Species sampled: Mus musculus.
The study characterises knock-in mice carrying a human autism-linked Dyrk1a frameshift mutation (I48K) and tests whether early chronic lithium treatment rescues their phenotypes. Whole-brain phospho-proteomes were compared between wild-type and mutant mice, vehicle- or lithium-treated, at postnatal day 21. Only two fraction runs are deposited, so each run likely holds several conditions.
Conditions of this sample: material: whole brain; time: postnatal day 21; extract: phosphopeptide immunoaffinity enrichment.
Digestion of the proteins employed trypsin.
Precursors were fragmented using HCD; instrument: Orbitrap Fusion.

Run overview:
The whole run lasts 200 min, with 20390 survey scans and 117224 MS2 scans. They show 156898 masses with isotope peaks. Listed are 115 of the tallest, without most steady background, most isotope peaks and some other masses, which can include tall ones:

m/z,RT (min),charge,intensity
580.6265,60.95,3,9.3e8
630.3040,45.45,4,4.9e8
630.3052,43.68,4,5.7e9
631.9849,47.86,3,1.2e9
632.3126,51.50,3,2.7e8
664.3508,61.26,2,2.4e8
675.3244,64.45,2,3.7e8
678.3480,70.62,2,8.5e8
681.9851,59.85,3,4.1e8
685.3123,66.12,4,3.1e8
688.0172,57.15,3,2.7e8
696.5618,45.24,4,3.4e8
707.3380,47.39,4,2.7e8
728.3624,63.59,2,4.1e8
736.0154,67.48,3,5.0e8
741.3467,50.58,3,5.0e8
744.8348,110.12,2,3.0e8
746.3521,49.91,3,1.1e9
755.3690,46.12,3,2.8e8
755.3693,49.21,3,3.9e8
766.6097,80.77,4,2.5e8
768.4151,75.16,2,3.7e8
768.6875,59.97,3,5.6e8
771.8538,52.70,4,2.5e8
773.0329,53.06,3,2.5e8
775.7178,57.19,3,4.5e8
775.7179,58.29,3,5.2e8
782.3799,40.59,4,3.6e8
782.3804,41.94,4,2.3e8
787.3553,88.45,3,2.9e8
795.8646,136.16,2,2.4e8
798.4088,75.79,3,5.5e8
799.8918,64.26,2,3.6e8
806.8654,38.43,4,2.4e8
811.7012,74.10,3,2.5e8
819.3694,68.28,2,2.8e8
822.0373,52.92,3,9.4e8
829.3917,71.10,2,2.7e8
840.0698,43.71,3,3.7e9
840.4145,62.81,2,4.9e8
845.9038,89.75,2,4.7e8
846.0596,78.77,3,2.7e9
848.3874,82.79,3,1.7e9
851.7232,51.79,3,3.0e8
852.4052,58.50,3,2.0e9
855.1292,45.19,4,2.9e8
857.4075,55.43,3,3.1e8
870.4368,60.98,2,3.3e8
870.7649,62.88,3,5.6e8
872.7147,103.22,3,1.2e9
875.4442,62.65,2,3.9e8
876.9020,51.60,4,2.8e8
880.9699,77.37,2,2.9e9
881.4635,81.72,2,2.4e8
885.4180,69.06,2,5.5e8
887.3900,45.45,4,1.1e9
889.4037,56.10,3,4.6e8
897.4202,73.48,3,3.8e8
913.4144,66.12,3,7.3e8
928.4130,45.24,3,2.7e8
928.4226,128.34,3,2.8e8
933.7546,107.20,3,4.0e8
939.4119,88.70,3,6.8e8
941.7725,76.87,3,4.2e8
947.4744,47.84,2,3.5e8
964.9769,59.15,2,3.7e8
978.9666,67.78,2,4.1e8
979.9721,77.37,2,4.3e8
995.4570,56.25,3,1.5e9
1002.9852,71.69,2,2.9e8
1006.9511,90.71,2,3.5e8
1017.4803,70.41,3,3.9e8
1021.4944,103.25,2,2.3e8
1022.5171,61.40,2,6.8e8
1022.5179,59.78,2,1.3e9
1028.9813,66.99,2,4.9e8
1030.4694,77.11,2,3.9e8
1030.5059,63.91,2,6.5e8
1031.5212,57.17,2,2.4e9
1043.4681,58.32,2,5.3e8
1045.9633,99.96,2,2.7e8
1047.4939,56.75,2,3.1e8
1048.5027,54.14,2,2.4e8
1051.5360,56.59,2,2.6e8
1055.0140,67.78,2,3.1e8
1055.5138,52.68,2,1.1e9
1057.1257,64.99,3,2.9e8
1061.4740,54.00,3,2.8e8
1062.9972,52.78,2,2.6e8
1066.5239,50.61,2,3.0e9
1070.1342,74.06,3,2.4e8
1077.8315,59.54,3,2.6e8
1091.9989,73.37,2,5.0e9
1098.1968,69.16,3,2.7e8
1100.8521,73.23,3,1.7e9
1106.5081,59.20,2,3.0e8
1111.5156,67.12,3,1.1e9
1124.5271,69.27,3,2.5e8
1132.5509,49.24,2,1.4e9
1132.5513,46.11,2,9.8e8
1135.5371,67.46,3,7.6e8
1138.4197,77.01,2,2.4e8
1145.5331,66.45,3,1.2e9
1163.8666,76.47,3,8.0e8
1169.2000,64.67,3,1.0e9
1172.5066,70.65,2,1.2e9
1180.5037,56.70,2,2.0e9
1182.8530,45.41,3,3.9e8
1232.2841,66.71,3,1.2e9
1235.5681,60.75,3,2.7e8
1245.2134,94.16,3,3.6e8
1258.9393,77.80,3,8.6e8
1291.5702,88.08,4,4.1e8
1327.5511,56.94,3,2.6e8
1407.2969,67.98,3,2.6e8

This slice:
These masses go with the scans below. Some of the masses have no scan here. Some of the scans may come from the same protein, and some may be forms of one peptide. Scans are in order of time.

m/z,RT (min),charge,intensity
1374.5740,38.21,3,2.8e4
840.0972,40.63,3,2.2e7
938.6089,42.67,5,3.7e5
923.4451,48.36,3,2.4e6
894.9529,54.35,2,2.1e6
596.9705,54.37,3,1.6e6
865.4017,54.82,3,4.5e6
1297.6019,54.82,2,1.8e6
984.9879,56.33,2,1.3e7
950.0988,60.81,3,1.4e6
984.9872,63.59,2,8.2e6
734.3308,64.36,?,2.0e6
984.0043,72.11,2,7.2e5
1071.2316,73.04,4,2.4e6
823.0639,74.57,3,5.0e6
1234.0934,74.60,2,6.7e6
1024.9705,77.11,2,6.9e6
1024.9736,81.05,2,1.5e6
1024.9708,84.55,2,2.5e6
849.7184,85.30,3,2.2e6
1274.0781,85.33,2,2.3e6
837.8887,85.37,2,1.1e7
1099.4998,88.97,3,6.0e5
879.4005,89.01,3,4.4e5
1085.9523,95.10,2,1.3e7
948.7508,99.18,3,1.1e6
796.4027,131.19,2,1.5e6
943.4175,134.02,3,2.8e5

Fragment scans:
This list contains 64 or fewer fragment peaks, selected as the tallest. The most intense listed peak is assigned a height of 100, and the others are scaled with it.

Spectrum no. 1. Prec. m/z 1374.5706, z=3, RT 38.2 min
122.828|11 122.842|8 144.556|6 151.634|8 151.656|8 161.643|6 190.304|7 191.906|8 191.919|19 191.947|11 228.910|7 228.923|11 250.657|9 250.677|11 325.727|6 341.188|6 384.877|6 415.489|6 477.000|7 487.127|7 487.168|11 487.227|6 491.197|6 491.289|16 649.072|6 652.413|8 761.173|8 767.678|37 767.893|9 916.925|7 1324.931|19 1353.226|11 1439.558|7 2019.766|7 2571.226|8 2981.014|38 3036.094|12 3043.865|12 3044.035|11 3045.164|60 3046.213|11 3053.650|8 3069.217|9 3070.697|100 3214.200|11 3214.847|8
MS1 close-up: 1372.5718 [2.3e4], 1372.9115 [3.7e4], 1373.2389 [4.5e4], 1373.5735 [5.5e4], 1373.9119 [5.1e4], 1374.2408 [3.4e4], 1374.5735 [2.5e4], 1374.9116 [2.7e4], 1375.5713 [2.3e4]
Annotation: none made
ID: none found

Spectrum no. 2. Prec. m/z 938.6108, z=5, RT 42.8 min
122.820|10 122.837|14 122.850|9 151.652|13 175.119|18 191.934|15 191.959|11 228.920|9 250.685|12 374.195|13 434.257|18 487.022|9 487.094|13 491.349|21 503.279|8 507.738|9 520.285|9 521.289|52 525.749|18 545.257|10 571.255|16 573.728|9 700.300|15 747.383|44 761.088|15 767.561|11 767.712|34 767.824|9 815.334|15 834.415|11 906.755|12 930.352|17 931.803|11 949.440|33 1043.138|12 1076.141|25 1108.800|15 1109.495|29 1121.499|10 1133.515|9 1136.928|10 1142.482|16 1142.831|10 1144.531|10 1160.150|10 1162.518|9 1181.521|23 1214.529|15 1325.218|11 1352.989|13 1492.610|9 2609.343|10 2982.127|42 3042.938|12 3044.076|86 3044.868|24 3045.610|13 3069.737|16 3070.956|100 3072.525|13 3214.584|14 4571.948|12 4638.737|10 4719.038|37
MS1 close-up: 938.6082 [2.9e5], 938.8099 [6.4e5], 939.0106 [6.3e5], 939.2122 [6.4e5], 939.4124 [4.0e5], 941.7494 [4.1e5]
Annotation: y1+ (175.12), b1+ (434.26), b2-H2O+ (503.28), b2+ (521.29), y5+ (571.26), y6+ (700.30), b4+ (747.38), y7+ (815.33), b5+ (834.42), y8+ (930.35), b6+ (949.44), y20++ (1136.93)
ID: (tmtpro)-ESPESDTGSATTSSDDIK(tmtpro)PRSEDY(ph)DAGGSQDDEGSHDR (prob. 0.25); else (tmtpro)-ESPESDTGSATTSSDDIK(tmtpro)PRSEDYDAGGS(ph)QDDEGSHDR (prob. 0.15); else (tmtpro)-ESPESDTGSATTSSDDIK(tmtpro)PRS(ph)EDYDAGGSQDDEGSHDR (prob. 0.15); else (tmtpro)-ESPESDTGS(ph)ATTSSDDIK(tmtpro)PRSEDYDAGGSQDDEGSHDR (prob. 0.10)

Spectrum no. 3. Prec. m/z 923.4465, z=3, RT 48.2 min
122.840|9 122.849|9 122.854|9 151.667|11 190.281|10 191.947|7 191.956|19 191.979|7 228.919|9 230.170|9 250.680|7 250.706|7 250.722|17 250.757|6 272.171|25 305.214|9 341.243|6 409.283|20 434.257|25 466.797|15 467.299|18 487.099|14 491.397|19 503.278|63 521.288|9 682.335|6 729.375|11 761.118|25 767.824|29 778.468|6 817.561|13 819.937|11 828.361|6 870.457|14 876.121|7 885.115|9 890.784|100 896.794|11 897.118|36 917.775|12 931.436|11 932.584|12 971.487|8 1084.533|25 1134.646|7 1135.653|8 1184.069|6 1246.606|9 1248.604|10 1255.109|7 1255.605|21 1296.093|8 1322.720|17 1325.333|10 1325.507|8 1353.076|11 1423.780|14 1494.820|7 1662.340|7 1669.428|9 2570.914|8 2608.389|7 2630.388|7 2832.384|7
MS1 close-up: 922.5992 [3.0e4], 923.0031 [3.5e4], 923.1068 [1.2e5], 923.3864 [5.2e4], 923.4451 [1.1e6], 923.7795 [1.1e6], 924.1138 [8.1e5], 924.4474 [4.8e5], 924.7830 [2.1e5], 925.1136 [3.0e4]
Annotation: y2+ (272.17), tag ion (305.21), y4++ (409.28), b1+ (434.26), y5++ (466.80), y5++ iso1 (467.30), b2-H3PO4+ (503.28), b4-H3PO4+ (729.38), y4+ (817.56), y13++ (819.94), y14++ (870.46), precursor-H3PO4+++ (890.78), precursor-NH3+++ (917.78), b6-H3PO4+ (931.44), y5+ (932.58), y16++ (971.49), y18++ (1084.53), y7+ (1134.65), y7+ iso1 (1135.65), y9+ (1322.72), y10+ (1423.78), y11+ (1494.82)
ID: (tmtpro)-ES(ph)PESDTGSATTSSDDIK(tmtpro)PR (prob. 0.98)

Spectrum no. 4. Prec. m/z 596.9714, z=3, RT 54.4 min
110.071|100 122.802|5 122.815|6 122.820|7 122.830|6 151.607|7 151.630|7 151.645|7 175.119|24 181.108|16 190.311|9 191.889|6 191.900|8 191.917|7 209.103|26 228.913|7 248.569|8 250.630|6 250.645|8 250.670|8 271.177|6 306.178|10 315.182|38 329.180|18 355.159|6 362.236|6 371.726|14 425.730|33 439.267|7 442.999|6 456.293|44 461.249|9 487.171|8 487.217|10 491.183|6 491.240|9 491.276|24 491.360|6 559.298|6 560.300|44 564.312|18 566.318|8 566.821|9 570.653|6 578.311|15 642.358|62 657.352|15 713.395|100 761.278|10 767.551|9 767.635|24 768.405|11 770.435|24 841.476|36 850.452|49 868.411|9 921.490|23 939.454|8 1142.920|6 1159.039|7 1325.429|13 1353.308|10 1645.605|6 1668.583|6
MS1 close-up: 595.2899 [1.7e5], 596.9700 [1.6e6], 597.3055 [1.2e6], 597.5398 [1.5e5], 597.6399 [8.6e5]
Annotation: Imm-H (110.07), y1+ (175.12), internal-AH-CO (181.11), internal-AH (209.10), y2-NH3+ (271.18), internal-AGEP (355.16), b1+ (362.24), y8++ (425.73), y4-NH3+ (439.27), y4+ (456.29), y9++ (461.25), b2+ (491.28), b3-H3PO4+ (560.30), precursor-H3PO4+++ (564.31), y11++ (566.32), y11++ iso1 (566.82), y6+ (642.36), b4-H3PO4+ (657.35), y7+ (713.40), b5-H3PO4+ (770.44), b6-H3PO4+ (841.48), y8+ (850.45), b5+ (868.41), y9+ (921.49), b6+ (939.45)
ID: (tmtpro)-GES(ph)PLAHAGEPALR (prob. 0.99)

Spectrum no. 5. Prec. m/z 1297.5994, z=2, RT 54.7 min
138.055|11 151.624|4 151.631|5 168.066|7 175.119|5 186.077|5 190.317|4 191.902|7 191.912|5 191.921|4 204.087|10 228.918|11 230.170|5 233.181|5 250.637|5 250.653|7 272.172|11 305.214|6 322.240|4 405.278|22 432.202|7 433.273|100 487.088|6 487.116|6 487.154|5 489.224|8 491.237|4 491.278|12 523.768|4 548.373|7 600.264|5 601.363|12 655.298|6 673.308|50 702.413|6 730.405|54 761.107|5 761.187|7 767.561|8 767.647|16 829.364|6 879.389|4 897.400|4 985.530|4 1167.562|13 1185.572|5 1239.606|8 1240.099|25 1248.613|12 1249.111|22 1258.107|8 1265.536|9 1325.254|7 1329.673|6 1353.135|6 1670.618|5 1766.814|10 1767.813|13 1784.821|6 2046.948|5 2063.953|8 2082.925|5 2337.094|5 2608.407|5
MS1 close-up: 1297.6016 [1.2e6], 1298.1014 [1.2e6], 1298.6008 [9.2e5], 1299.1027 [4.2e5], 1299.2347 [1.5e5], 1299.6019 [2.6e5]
Annotation: y1+ (175.12), y2+ (272.17), tag ion (305.21), a1+ (405.28), y3+ (432.20), b1+ (433.27), y4+ (489.22), internal-PGTSQE (600.26), b3+ (601.36), y6-H2O+ (655.30), y6+ (673.31), a4+ (702.41), b4+ (730.41), y8-H3PO4+ (829.36), b7+ (985.53), y12-H3PO4+ (1167.56), precursor-H3PO4++ (1248.61), precursor-H3PO4++ iso1 (1249.11), y12+ (1265.54), b10+ (1329.67), y18-H3PO4+ (1766.81), y18-H3PO4+ iso1 (1767.81), y21-H3PO4+ (2063.95)
ID: (tmtpro)-QPAEPGTSQEPGLASS(ph)PSGC(cam)PR (prob. 0.90); else (tmtpro)-QPAEPGTSQEPGLAS(ph)SPSGC(cam)PR (prob. 0.05)

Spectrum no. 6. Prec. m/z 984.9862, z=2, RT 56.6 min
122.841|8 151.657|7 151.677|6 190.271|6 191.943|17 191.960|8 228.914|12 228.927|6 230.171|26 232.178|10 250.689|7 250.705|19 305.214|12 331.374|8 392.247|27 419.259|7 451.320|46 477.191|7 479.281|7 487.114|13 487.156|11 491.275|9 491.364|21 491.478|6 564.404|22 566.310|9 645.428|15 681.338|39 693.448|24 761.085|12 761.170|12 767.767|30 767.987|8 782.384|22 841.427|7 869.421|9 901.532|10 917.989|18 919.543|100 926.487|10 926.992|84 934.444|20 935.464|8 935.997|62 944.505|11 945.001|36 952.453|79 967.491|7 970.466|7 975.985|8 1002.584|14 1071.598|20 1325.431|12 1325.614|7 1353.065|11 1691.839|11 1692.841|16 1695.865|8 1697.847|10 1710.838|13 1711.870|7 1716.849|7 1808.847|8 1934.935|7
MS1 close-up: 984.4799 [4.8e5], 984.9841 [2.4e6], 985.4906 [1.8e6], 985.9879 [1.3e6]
Annotation: tag ion (305.21), b1+ (392.25), y1+ (451.32), b2+ (479.28), y2+ (564.40), b3+ (566.31), b4+ (681.34), y3+ (693.45), b5+ (782.38), a6+ (841.43), b6+ (869.42), y5-H2O+ (901.53), y5+ (919.54), precursor-H3PO4++ (936.00), b7-H3PO4+ (952.45), precursor-H2O++ (975.99), y6-H3PO4+ (1002.58)
ID: (tmtpro)-SSSDTST(ph)PEELK(tmtpro) (prob. 0.99)

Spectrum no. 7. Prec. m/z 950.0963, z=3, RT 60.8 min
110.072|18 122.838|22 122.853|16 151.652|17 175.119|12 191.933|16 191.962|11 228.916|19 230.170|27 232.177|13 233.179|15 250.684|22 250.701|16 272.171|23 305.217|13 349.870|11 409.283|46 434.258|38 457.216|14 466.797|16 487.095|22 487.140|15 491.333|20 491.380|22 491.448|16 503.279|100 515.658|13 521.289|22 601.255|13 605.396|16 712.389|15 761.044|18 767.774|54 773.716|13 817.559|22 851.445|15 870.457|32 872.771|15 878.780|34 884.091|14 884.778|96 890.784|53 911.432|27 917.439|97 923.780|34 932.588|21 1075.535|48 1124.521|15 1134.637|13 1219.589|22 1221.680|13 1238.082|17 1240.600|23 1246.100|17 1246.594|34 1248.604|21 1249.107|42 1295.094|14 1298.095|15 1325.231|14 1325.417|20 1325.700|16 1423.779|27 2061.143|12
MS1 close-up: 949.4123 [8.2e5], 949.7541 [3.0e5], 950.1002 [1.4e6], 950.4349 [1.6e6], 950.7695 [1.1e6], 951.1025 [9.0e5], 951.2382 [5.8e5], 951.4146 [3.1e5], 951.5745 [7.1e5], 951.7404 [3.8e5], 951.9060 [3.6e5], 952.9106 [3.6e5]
Relative to scan 3, this peptide measures about 79.95 Da heavier. The peaks in common include that scan's y2+, y4+, y4++, y5+, y5++, y7+, y10+ and y14++. Moved by the same mass, divided by the ion's charge: that scan's y18++ to 1124.52.
Annotation: y1+ (175.12), y2+ (272.17), tag ion (305.22), y4++ (409.28), b1+ (434.26), y5++ (466.80), b2-H3PO4+ (503.28), b2+ (601.26), y10++ (712.39), y4+ (817.56), y14++ (870.46), precursor-H3PO4+++ (917.44), y5+ (932.59), y18-H3PO4++ (1075.54), y18++ (1124.52), y7+ (1134.64), y8+ (1221.68), y10+ (1423.78)
ID: (tmtpro)-ES(ph)PES(ph)DTGSATTSSDDIK(tmtpro)PR (prob. 0.95)

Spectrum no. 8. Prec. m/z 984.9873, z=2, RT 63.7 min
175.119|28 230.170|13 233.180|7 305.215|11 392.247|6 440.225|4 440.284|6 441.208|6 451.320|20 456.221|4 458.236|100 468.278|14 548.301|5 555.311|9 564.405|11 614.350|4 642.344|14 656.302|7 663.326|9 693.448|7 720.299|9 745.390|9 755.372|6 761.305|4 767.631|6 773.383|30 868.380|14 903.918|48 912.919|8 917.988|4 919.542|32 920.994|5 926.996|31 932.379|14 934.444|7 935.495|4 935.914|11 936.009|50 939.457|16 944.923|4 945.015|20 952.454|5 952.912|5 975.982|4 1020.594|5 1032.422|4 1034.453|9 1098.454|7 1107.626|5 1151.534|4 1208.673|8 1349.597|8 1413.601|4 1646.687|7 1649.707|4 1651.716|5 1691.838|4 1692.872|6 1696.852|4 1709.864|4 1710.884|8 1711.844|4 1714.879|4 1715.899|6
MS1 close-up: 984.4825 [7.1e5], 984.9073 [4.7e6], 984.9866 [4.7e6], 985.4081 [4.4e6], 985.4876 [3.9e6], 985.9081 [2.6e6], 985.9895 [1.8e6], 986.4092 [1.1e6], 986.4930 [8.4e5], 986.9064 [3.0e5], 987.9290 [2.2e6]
The same precursor as scan 6, but 7 min later. A modification may sit on another residue here, which would move the fragments between the two sites. The peaks in common include scan 6's b1+, y1+, y2+, y3+ and y5+.
Annotation: tag ion (305.22), b1+ (392.25), y1+ (451.32), b3-H3PO4+ (548.30), y2+ (564.41), b4-H3PO4+ (663.33), y3+ (693.45), b4+ (761.31), y5+ (919.54), b7-H3PO4+ (952.45), precursor-H2O++ (975.98), y6+ (1020.59), b7-H2O+ (1032.42), y7+ (1107.63), y8+ (1208.67)
ID: (tmtpro)-SSS(ph)DTSTPEELK(tmtpro) (prob. 0.55); else (tmtpro)-SS(ph)SDTSTPEELK(tmtpro) (prob. 0.45)

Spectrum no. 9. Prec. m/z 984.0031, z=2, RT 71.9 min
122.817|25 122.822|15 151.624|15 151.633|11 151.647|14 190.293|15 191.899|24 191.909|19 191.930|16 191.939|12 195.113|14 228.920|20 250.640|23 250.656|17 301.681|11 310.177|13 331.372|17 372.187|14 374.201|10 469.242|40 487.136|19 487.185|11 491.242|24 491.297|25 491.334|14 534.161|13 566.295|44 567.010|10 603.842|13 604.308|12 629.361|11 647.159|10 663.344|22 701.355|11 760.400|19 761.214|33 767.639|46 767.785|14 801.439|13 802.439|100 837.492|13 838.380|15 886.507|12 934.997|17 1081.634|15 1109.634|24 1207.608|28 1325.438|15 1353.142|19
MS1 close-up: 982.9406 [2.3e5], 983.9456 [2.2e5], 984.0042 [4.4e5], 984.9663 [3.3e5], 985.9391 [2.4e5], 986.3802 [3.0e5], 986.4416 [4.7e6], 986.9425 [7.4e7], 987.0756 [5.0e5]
Annotation: y4+ (372.19), y5+ (469.24), y6+ (566.30), b8-H3PO4++ (603.84), b7++ (604.31), y7+ (663.34), b9++ (701.36), y8+ (760.40), b4-H3PO4+ (802.44), b7-H3PO4+ (1109.63), b7+ (1207.61)
ID: (tmtpro)-ERET(ph)PPLPPPPPAAN (prob. 0.90)

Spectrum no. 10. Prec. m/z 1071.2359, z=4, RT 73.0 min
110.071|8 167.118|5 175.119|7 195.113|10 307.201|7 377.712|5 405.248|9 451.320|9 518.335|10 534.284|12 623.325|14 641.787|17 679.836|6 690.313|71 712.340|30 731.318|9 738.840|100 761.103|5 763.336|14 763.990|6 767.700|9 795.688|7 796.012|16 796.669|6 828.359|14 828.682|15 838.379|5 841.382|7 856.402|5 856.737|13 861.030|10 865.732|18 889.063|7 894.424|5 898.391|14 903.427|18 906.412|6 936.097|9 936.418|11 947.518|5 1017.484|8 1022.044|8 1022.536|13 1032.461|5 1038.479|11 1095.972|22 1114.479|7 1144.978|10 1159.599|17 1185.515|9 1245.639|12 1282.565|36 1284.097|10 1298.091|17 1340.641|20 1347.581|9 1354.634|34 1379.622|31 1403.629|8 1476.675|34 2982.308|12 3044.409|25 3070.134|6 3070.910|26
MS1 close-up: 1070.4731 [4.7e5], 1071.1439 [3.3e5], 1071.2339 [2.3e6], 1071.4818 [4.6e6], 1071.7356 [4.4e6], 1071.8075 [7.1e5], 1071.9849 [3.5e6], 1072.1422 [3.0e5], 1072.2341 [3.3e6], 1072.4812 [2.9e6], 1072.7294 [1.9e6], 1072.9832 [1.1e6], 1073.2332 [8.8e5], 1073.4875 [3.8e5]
Annotation: internal-PP-CO (167.12), y1+ (175.12), internal-PP (195.11), internal-PPPL (405.25), internal-PPPLL (518.34), b2+ (534.28), y14++ (641.79), y15++ (690.31), y8+ (712.34), y16++ (738.84), b11-H3PO4++ (838.38), y9+ (841.38), b19+++ (898.39), b15-H3PO4++ (1095.97), y12+ (1114.48), y13+ (1185.52), y14+ (1282.57), b19-H3PO4++ (1298.09), b20-H3PO4++ (1354.63), y15+ (1379.62), b20++ (1403.63), y16+ (1476.68)
ID: (tmtpro)-NDS(ph)EEEERERDEEQEPPPLLPPPASGEEPGPGGGDR (prob. 0.90)

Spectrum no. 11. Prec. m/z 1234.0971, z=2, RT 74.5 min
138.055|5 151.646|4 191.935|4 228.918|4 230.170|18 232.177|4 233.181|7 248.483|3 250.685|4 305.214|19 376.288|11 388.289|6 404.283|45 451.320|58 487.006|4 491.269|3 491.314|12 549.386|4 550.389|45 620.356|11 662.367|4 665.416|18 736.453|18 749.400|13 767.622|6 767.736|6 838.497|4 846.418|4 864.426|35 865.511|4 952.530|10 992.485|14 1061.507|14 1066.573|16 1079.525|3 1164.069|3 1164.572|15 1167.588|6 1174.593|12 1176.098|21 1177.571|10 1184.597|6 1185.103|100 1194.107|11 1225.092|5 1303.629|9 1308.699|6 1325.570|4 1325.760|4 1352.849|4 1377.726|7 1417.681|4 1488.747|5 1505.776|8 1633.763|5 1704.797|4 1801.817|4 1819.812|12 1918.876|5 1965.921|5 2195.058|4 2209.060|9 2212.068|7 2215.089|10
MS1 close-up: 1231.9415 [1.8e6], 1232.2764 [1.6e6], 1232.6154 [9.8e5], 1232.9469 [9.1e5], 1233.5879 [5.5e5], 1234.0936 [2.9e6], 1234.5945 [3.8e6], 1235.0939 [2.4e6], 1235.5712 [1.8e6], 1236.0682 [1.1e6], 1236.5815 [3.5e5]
Annotation: tag ion (305.21), a1+ (376.29), b1+ (404.28), y1+ (451.32), b2+ (491.31), y2+ (550.39), b3+ (620.36), y3+ (665.42), y4+ (736.45), b4+ (749.40), b5-H2O+ (846.42), b5+ (864.43), y6+ (952.53), b6+ (992.49), b7-H3PO4+ (1061.51), y7+ (1066.57), b8-H3PO4+ (1174.59), precursor-H3PO4++ (1185.10), precursor-H2O++ (1225.09), b9-H3PO4+ (1303.63), y9+ (1308.70), y10-H3PO4+ (1377.73), b10-H3PO4+ (1417.68), y11-H3PO4+ (1505.78), b12-H3PO4+ (1633.76), b13-H3PO4+ (1704.80), b14-H3PO4+ (1819.81), b15-H3PO4+ (1918.88), y15-H3PO4+ (1965.92)
ID: (tmtpro)-VSEEDQS(ph)LENSEADVK(tmtpro) (prob. 0.99)

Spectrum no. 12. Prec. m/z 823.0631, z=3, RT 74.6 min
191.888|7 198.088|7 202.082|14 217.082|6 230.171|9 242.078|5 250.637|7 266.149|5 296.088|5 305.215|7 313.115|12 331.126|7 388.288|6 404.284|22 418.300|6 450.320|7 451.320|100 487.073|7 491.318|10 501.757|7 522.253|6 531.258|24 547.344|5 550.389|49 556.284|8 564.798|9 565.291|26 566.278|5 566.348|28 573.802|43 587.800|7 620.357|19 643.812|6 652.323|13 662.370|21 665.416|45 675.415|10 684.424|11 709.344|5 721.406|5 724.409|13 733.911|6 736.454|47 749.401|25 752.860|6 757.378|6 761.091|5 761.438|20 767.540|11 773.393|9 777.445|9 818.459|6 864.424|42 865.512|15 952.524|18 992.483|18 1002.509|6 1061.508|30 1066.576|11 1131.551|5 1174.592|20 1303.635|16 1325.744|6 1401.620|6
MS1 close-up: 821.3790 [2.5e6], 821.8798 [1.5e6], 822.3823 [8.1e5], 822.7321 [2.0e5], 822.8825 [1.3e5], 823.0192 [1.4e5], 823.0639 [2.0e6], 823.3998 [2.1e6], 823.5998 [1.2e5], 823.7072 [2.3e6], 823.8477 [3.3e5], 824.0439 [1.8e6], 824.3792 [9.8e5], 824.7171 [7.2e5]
The same neutral mass as scan 11, in a different charge state and at about the same time. Shared peaks include scan 11's b5+, b6+, y1+, y2+, y3+, y4+, y6+ and y7+.
Annotation: internal-NS (202.08), internal-SE (217.08), tag ion (305.22), internal-ENS-H2O (313.12), internal-ENS (331.13), b1+ (404.28), y1+ (451.32), b2+ (491.32), y2+ (550.39), b3+ (620.36), y3+ (665.42), a4+ (721.41), y4+ (736.45), b4+ (749.40), b5+ (864.42), y6+ (952.52), b6+ (992.48), b7-H3PO4+ (1061.51), y7+ (1066.58), b8-H3PO4+ (1174.59), b9-H3PO4+ (1303.64), b9+ (1401.62)
ID: (tmtpro)-VSEEDQS(ph)LENSEADVK(tmtpro) (prob. 0.99)

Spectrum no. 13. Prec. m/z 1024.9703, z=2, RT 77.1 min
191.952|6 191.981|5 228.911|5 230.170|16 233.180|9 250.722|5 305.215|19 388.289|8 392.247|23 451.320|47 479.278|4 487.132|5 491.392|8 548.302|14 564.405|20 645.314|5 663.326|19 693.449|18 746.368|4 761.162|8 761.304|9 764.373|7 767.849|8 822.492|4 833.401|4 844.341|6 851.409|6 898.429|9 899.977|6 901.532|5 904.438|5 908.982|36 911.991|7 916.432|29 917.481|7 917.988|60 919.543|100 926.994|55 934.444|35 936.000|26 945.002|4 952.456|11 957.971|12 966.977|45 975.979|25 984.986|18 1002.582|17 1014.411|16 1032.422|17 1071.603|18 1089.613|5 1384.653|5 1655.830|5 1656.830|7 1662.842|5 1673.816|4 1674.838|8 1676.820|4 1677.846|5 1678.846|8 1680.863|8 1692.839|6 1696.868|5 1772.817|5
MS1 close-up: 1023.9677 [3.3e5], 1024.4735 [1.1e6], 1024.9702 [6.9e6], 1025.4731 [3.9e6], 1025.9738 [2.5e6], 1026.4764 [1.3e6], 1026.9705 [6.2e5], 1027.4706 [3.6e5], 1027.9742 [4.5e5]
Compared with scan 6, this peptide measures about 79.97 Da heavier. Recurring here: that scan's b1+, b2+, y1+, y2+, y3+ and y5+. Shifted by that mass: that scan's b4+ to 761.30.
Annotation: tag ion (305.22), b1+ (392.25), y1+ (451.32), b2+ (479.28), b3-H3PO4+ (548.30), y2+ (564.41), b4-H3PO4+ (663.33), y3+ (693.45), b4+ (761.30), b5-H3PO4+ (764.37), y4+ (822.49), b5-H2O+ (844.34), b6-H3PO4+ (851.41), y5-H2O+ (901.53), y5+ (919.54), precursor-H3PO4++ (975.98), y6-H3PO4+ (1002.58), b7-H3PO4+ (1032.42), y7-H3PO4+ (1089.61)
ID: (tmtpro)-SSS(ph)DTST(ph)PEELK(tmtpro) (prob. 0.95)

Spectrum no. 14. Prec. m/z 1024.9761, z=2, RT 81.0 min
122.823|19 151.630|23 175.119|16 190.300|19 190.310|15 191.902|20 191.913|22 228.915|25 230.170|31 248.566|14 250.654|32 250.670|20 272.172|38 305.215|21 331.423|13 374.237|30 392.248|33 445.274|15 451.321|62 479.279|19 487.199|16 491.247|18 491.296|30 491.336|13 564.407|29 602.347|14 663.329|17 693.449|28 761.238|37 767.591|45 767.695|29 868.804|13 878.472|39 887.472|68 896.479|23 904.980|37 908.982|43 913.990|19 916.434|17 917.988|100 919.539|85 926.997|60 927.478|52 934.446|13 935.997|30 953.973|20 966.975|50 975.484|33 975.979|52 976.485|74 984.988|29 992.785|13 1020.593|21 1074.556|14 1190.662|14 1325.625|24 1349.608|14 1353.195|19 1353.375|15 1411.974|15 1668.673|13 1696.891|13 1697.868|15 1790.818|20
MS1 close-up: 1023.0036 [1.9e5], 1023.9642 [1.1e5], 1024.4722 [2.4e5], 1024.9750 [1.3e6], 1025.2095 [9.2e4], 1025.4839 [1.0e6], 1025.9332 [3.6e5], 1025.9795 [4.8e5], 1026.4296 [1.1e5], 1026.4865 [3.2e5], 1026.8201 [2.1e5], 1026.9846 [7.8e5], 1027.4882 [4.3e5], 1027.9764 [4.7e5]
Annotation: tag ion (305.22), b1+ (392.25), y1+ (451.32), b2+ (479.28), y2+ (564.41), b4-H3PO4+ (663.33), y3+ (693.45), y5+ (919.54), precursor-H3PO4++ (975.98), precursor-H3PO4++ iso1 (976.49), y6+ (1020.59), y8-H3PO4+ (1190.66)
ID: (tmtpro)-SSS(ph)DTS(ph)TPEELK(tmtpro) (prob. 0.45); else (tmtpro)-SSS(ph)DT(ph)STPEELK(tmtpro) (prob. 0.40); else (tmtpro)-SSS(ph)DTST(ph)PEELK(tmtpro) (prob. 0.10)

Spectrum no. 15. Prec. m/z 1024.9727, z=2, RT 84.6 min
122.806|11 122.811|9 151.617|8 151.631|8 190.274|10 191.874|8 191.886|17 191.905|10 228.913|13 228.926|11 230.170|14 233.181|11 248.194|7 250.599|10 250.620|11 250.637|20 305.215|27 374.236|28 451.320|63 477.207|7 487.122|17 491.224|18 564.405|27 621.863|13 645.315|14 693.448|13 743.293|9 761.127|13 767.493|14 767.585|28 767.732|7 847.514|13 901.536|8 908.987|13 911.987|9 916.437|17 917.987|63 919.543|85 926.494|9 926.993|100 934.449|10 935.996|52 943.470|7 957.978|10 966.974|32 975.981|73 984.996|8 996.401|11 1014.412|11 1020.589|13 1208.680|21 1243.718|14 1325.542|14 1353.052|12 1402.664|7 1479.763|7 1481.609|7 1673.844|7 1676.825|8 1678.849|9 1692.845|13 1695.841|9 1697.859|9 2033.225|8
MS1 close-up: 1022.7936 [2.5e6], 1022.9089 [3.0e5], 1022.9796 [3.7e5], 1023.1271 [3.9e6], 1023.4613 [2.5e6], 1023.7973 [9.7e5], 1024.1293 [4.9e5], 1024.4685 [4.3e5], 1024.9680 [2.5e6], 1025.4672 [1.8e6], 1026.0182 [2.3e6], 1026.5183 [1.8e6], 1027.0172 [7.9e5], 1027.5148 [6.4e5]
Annotation: tag ion (305.22), y1+ (451.32), y2+ (564.41), y3+ (693.45), b4-H3PO4+ (743.29), y5-H2O+ (901.54), y5+ (919.54), precursor-H3PO4++ (975.98), y6+ (1020.59), y8+ (1208.68), y11-H3PO4+ (1479.76)
ID: (tmtpro)-S(ph)SS(ph)DTSTPEELK(tmtpro) (prob. 0.50); else (tmtpro)-S(ph)S(ph)SDTSTPEELK(tmtpro) (prob. 0.45)

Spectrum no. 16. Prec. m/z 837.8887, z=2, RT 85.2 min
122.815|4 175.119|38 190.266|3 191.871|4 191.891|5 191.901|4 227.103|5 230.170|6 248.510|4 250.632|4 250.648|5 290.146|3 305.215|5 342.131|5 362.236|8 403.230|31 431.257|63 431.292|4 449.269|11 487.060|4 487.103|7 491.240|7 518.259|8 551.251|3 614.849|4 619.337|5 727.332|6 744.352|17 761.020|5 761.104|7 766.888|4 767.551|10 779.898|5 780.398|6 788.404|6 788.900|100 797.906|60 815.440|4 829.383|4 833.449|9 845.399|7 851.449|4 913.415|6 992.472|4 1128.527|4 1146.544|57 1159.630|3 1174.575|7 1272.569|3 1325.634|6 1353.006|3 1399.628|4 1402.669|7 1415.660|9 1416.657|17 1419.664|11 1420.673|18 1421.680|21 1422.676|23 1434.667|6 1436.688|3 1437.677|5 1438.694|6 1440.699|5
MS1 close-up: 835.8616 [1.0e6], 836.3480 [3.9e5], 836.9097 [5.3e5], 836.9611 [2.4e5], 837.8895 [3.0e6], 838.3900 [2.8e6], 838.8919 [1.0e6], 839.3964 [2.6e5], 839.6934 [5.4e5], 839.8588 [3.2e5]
Annotation: y1+ (175.12), internal-PE (227.10), y2+ (290.15), tag ion (305.22), internal-PED (342.13), b1+ (362.24), y3+ (403.23), b2-H3PO4+ (431.26), y4+ (518.26), y6-NH3+ (727.33), y6+ (744.35), precursor-H3PO4++ (788.90), precursor-NH3++ (829.38), b6-H3PO4+ (833.45), y7+ (845.40), b6-H2O+ (913.42), y8+ (992.47), y10-H2O+ (1128.53), y10+ (1146.54), b9-H3PO4+ (1174.58)
ID: (tmtpro)-GS(ph)PGFTPEDLDR (prob. 0.99)

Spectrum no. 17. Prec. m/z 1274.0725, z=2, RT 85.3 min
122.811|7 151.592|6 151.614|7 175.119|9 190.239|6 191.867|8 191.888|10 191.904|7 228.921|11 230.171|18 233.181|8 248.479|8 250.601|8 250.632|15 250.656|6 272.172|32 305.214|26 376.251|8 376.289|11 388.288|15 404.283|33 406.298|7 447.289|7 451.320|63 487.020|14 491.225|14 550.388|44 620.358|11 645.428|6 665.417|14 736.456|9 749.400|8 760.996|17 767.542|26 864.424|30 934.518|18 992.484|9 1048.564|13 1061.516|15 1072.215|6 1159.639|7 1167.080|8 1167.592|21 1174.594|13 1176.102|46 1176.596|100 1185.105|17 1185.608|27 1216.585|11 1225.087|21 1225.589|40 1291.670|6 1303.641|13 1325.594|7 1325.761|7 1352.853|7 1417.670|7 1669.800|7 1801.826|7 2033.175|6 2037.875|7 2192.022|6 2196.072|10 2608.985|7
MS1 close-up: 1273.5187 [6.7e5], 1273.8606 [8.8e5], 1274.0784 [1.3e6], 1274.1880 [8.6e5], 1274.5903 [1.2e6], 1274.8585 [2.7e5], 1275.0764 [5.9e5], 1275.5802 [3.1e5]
Compared with scan 11, this peptide measures about 79.95 Da heavier. Recurring here: scan 11's b3+, b4+, b5+, b6+, y1+, y2+, y3+ and y4+.
Annotation: tag ion (305.21), a1+ (376.29), b1+ (404.28), y1+ (451.32), y2+ (550.39), b3+ (620.36), y3+ (665.42), y4+ (736.46), b4+ (749.40), b5+ (864.42), y6-H3PO4+ (934.52), b6+ (992.48), y7-H3PO4+ (1048.56), b7-H3PO4+ (1061.52), b8-H3PO4+ (1174.59), precursor-H3PO4++ (1225.09), precursor-H3PO4++ iso1 (1225.59), b9-H3PO4+ (1303.64), b10-H3PO4+ (1417.67)
ID: (tmtpro)-VSEEDQS(ph)LENS(ph)EADVK(tmtpro) (prob. 0.99)

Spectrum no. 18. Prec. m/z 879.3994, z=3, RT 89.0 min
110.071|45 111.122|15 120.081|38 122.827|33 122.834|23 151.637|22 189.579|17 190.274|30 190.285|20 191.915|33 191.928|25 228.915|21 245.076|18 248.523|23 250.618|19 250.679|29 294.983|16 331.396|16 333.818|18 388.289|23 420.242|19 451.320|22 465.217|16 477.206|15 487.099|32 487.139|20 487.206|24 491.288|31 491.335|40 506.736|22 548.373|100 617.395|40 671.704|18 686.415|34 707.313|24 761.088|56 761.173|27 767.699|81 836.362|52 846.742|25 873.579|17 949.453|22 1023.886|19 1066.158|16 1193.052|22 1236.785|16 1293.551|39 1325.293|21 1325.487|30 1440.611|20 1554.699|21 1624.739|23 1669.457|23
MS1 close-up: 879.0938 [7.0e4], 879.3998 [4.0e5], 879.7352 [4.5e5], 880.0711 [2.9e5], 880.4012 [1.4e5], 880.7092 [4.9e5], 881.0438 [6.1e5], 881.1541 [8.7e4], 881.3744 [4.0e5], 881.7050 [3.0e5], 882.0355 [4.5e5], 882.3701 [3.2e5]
Annotation: Imm-H (110.07), Imm-F (120.08), b1+ (420.24), y1+ (451.32), y5++ (506.74), y2+ (548.37), y3-H3PO4+ (617.40), b4+ (707.31), b5+ (836.36), precursor-H3PO4+++ (846.74), b6+ (949.45), b9+ (1293.55), b10+ (1440.61), b12+ (1624.74)
ID: (tmtpro)-DGDDEINDDFLAHC(cam)S(ph)PK(tmtpro) (prob. 0.99)

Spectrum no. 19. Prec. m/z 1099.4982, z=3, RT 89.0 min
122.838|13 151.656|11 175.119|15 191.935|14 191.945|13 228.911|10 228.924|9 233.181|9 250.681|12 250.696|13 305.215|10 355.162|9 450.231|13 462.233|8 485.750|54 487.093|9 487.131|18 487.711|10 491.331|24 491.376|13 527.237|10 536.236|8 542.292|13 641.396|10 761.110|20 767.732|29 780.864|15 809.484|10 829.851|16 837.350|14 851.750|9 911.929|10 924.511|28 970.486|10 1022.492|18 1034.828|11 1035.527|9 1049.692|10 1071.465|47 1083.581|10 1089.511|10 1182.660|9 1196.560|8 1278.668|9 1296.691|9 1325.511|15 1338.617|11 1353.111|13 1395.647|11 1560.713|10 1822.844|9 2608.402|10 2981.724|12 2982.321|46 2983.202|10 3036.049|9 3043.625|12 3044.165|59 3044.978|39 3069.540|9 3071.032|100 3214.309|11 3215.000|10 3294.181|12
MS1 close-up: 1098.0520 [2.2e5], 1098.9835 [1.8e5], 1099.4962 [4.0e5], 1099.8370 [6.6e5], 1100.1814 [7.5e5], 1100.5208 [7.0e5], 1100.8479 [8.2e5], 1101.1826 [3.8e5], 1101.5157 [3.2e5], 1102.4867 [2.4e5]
Annotation: y1+ (175.12), tag ion (305.22), y9++ (487.71), y10-H2O++ (527.24), y10++ (536.24), b4-H3PO4+ (641.40), y8+ (837.35), y19++ (911.93), b7-H3PO4+ (1022.49), y10+ (1071.47), y13+ (1338.62), y14+ (1395.65), b13-H3PO4+ (1560.71), y19+ (1822.84)
ID: (tmtpro)-GPS(ph)LS(ph)VDPEGAPSTAAGPGLPHGEGSTAC(cam)R (prob. 0.90)

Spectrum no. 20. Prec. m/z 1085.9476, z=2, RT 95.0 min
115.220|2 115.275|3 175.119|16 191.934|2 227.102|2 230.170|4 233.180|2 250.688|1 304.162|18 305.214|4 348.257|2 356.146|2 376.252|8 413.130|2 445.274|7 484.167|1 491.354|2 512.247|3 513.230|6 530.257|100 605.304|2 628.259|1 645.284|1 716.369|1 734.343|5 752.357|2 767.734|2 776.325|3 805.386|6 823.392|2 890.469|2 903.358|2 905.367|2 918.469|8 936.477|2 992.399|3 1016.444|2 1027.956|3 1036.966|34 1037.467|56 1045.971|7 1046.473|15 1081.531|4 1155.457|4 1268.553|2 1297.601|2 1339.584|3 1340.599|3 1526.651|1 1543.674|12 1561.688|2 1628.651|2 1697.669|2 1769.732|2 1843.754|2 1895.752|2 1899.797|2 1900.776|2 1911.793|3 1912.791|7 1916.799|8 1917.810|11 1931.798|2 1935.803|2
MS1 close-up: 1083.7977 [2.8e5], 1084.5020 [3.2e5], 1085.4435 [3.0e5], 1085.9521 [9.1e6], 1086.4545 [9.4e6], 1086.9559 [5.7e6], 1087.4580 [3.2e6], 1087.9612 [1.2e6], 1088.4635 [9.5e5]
Annotation: y1+ (175.12), internal-PE (227.10), y2+ (304.16), tag ion (305.21), a1+ (348.26), internal-PEE (356.15), b1+ (376.25), b2-H3PO4+ (445.27), y4-H2O+ (512.25), y4-NH3+ (513.23), y4+ (530.26), b3-H3PO4+ (605.30), y5-NH3+ (628.26), y5+ (645.28), b4-H3PO4+ (734.34), y6+ (776.33), b5-H3PO4+ (805.39), b5+ (903.36), y7+ (905.37), b6-H3PO4+ (918.47), y8+ (992.40), b6+ (1016.44), precursor-H3PO4++ (1036.97), precursor-H3PO4++ iso1 (1037.47), b7-H3PO4+ (1081.53), y9+ (1155.46), y10+ (1268.55), b9-H3PO4+ (1297.60), y11+ (1339.58), b11-H3PO4+ (1543.67), y13+ (1628.65), y14-H3PO4+ (1697.67)
ID: (tmtpro)-AS(ph)C(cam)EALYSEMDPEER (prob. 0.99)

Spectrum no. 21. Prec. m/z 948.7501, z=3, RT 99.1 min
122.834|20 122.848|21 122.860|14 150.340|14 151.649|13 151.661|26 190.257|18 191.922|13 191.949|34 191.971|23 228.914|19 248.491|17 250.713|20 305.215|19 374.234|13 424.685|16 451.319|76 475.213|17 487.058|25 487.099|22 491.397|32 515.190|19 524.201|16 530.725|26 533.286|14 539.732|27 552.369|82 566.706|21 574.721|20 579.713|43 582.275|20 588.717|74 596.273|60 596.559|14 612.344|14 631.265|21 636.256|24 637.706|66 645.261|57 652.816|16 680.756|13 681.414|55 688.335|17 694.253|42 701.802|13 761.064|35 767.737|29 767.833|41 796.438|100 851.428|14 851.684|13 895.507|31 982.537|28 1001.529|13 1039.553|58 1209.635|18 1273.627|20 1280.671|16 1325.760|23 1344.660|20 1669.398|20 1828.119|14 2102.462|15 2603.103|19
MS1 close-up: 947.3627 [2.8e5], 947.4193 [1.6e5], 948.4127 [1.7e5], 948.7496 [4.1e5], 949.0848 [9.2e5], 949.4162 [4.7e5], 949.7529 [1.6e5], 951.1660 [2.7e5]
Annotation: tag ion (305.22), y1+ (451.32), b6-H3PO4++ (524.20), y2+ (552.37), b7-H3PO4++ (588.72), b3-H3PO4+ (612.34), b7++ (637.71), b8-H3PO4++ (645.26), y3+ (681.41), b8++ (694.25), b9-H3PO4++ (701.80), y4+ (796.44), y5+ (895.51), y6+ (982.54), y7+ (1039.55), y9-CH4SO+ (1209.64), y9+ (1273.63), y10-CH4SO+ (1280.67), y10+ (1344.66)
ID: (tmtpro)-S(ph)THS(ph)S(ph)TELLASM(ox)GSVDETK(tmtpro) (prob. 0.35); else (tmtpro)-S(ph)THS(ph)ST(ph)ELLASM(ox)GSVDETK(tmtpro) (prob. 0.35); else (tmtpro)-S(ph)THSS(ph)T(ph)ELLASM(ox)GSVDETK(tmtpro) (prob. 0.15)

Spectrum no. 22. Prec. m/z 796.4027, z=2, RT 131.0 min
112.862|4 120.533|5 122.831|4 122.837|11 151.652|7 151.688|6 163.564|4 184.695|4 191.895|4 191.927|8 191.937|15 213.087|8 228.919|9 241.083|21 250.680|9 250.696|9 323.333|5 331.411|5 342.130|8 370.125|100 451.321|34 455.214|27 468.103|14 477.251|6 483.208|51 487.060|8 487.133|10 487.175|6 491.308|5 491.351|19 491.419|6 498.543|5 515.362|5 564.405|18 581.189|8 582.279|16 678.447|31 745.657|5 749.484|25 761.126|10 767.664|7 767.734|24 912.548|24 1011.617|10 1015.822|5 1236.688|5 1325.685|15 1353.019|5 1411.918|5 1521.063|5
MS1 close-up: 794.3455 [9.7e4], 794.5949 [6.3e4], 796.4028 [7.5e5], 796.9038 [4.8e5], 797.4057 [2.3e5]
Annotation: b2-H3PO4+ (241.08), b3-H3PO4+ (370.13), y1+ (451.32), b3+ (468.10), b4-H3PO4+ (483.21), y2+ (564.41), b4+ (581.19), b5-H3PO4+ (582.28), y3+ (678.45), y4+ (749.48), y5+ (912.55), y6+ (1011.62)
ID: (ac)-S(ph)EEIVYANLK(tmtpro) (prob. 0.99)

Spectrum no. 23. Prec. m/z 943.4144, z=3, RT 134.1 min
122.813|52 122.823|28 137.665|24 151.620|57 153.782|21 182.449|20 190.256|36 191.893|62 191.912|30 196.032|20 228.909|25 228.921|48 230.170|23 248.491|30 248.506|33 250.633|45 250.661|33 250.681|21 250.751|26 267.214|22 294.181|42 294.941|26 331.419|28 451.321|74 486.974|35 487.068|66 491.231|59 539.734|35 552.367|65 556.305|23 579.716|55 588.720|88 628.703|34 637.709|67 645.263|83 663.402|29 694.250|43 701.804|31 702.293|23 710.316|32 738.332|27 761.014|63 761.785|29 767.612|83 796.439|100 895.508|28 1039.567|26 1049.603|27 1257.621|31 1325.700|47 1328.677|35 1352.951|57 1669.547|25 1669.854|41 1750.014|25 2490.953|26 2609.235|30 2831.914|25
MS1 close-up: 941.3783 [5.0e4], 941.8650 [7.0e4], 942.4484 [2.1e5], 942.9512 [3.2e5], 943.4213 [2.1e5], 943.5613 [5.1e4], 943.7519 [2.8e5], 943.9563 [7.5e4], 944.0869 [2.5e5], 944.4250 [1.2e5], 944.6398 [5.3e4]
Annotation: y1+ (451.32), y2+ (552.37), b7-H3PO4++ (588.72), b7-H2O++ (628.70), b7++ (637.71), b8-H3PO4++ (645.26), y3-H2O+ (663.40), b8++ (694.25), b9-H3PO4++ (701.80), b3+ (710.32), y4+ (796.44), y5+ (895.51), y7+ (1039.57), y9+ (1257.62), y10+ (1328.68)
ID: (tmtpro)-S(ph)THS(ph)S(ph)TELLASMGSVDETK(tmtpro) (prob. 0.20); else (tmtpro)-ST(ph)HS(ph)S(ph)TELLASMGSVDETK(tmtpro) (prob. 0.20); else (tmtpro)-ST(ph)HSS(ph)T(ph)ELLASMGSVDETK(tmtpro) (prob. 0.10); else (tmtpro)-S(ph)THS(ph)ST(ph)ELLASMGSVDETK(tmtpro) (prob. 0.10)

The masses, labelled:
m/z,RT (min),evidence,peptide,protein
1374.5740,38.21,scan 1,unassigned,-
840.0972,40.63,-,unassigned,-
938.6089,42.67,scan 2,(tmtpro)-ESPESDTGSATTSSDDIK(tmtpro)PRSEDY(ph)DAGGSQDDEGSHDR (only a guess),"Btbd8, if the peptide is right"
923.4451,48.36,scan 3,(tmtpro)-ES(ph)PESDTGSATTSSDDIK(tmtpro)PR,Btbd8
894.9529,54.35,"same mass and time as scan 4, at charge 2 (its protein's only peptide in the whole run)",(tmtpro)-GES(ph)PLAHAGEPALR,Ccser1 (rests on one peptide)
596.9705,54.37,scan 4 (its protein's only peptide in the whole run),(tmtpro)-GES(ph)PLAHAGEPALR,Ccser1 (rests on one peptide)
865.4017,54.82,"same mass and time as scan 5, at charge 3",(tmtpro)-QPAEPGTSQEPGLASS(ph)PSGC(cam)PR (site uncertain),Abca2
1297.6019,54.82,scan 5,(tmtpro)-QPAEPGTSQEPGLASS(ph)PSGC(cam)PR (site uncertain),Abca2
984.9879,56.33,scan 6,(tmtpro)-SSSDTST(ph)PEELK(tmtpro),Btbd8
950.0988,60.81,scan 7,(tmtpro)-ES(ph)PES(ph)DTGSATTSSDDIK(tmtpro)PR,Btbd8
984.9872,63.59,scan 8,(tmtpro)-SSS(ph)DTSTPEELK(tmtpro) (site uncertain),Btbd8
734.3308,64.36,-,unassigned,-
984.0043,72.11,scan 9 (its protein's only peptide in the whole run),(tmtpro)-ERET(ph)PPLPPPPPAAN,Nyap1 (rests on one peptide)
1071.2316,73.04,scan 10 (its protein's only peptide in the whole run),(tmtpro)-NDS(ph)EEEERERDEEQEPPPLLPPPASGEEPGPGGGDR,Paxbp1 (rests on one peptide)
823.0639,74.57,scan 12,(tmtpro)-VSEEDQS(ph)LENSEADVK(tmtpro),Abca2
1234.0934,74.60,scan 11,(tmtpro)-VSEEDQS(ph)LENSEADVK(tmtpro),Abca2
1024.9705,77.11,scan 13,(tmtpro)-SSS(ph)DTST(ph)PEELK(tmtpro),Btbd8
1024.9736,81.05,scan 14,(tmtpro)-SSS(ph)DTS(ph)TPEELK(tmtpro) (site uncertain),Btbd8
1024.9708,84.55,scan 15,(tmtpro)-S(ph)SS(ph)DTSTPEELK(tmtpro) (site uncertain),Btbd8
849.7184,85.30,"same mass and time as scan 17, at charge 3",(tmtpro)-VSEEDQS(ph)LENS(ph)EADVK(tmtpro),Abca2
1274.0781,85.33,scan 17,(tmtpro)-VSEEDQS(ph)LENS(ph)EADVK(tmtpro),Abca2
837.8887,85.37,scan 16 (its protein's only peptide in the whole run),(tmtpro)-GS(ph)PGFTPEDLDR,Bcar1 (rests on one peptide)
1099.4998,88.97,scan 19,(tmtpro)-GPS(ph)LS(ph)VDPEGAPSTAAGPGLPHGEGSTAC(cam)R,Cacna1b
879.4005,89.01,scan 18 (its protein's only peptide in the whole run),(tmtpro)-DGDDEINDDFLAHC(cam)S(ph)PK(tmtpro),Nexmif (rests on one peptide)
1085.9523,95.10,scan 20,(tmtpro)-AS(ph)C(cam)EALYSEMDPEER,Cacna1b
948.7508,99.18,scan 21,(tmtpro)-S(ph)THS(ph)S(ph)TELLASM(ox)GSVDETK(tmtpro) (site uncertain),Btbd8
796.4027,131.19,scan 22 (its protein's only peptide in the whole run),(ac)-S(ph)EEIVYANLK(tmtpro),Clec12a (rests on one peptide)
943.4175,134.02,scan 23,(tmtpro)-S(ph)THS(ph)S(ph)TELLASMGSVDETK(tmtpro) (only a guess),"Btbd8, if the peptide is right"

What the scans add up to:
- Scans 3, 6, 7, 8, 13, 14, 15 and 21: 3 peptides of BTB/POZ domain-containing protein 8 (Btbd8, D3YUB6). These scans cover residues 719-737, 1206-1225 and 1260-1271 of its 1751 residues. Scans 2 and 23 may belong here too.
- Scans 5, 11, 12 and 17: 2 peptides of ATP-binding cassette sub-family A member 2 (Abca2, P41234). These scans cover residues 1223-1244 and 1321-1336 of its 2434 residues.
- Scans 19 and 20: 2 peptides of Voltage-dependent N-type calcium channel subunit alpha-1B (Cacna1b, O55017). These scans cover residues 782-796 and 2060-2089 of its 2327 residues.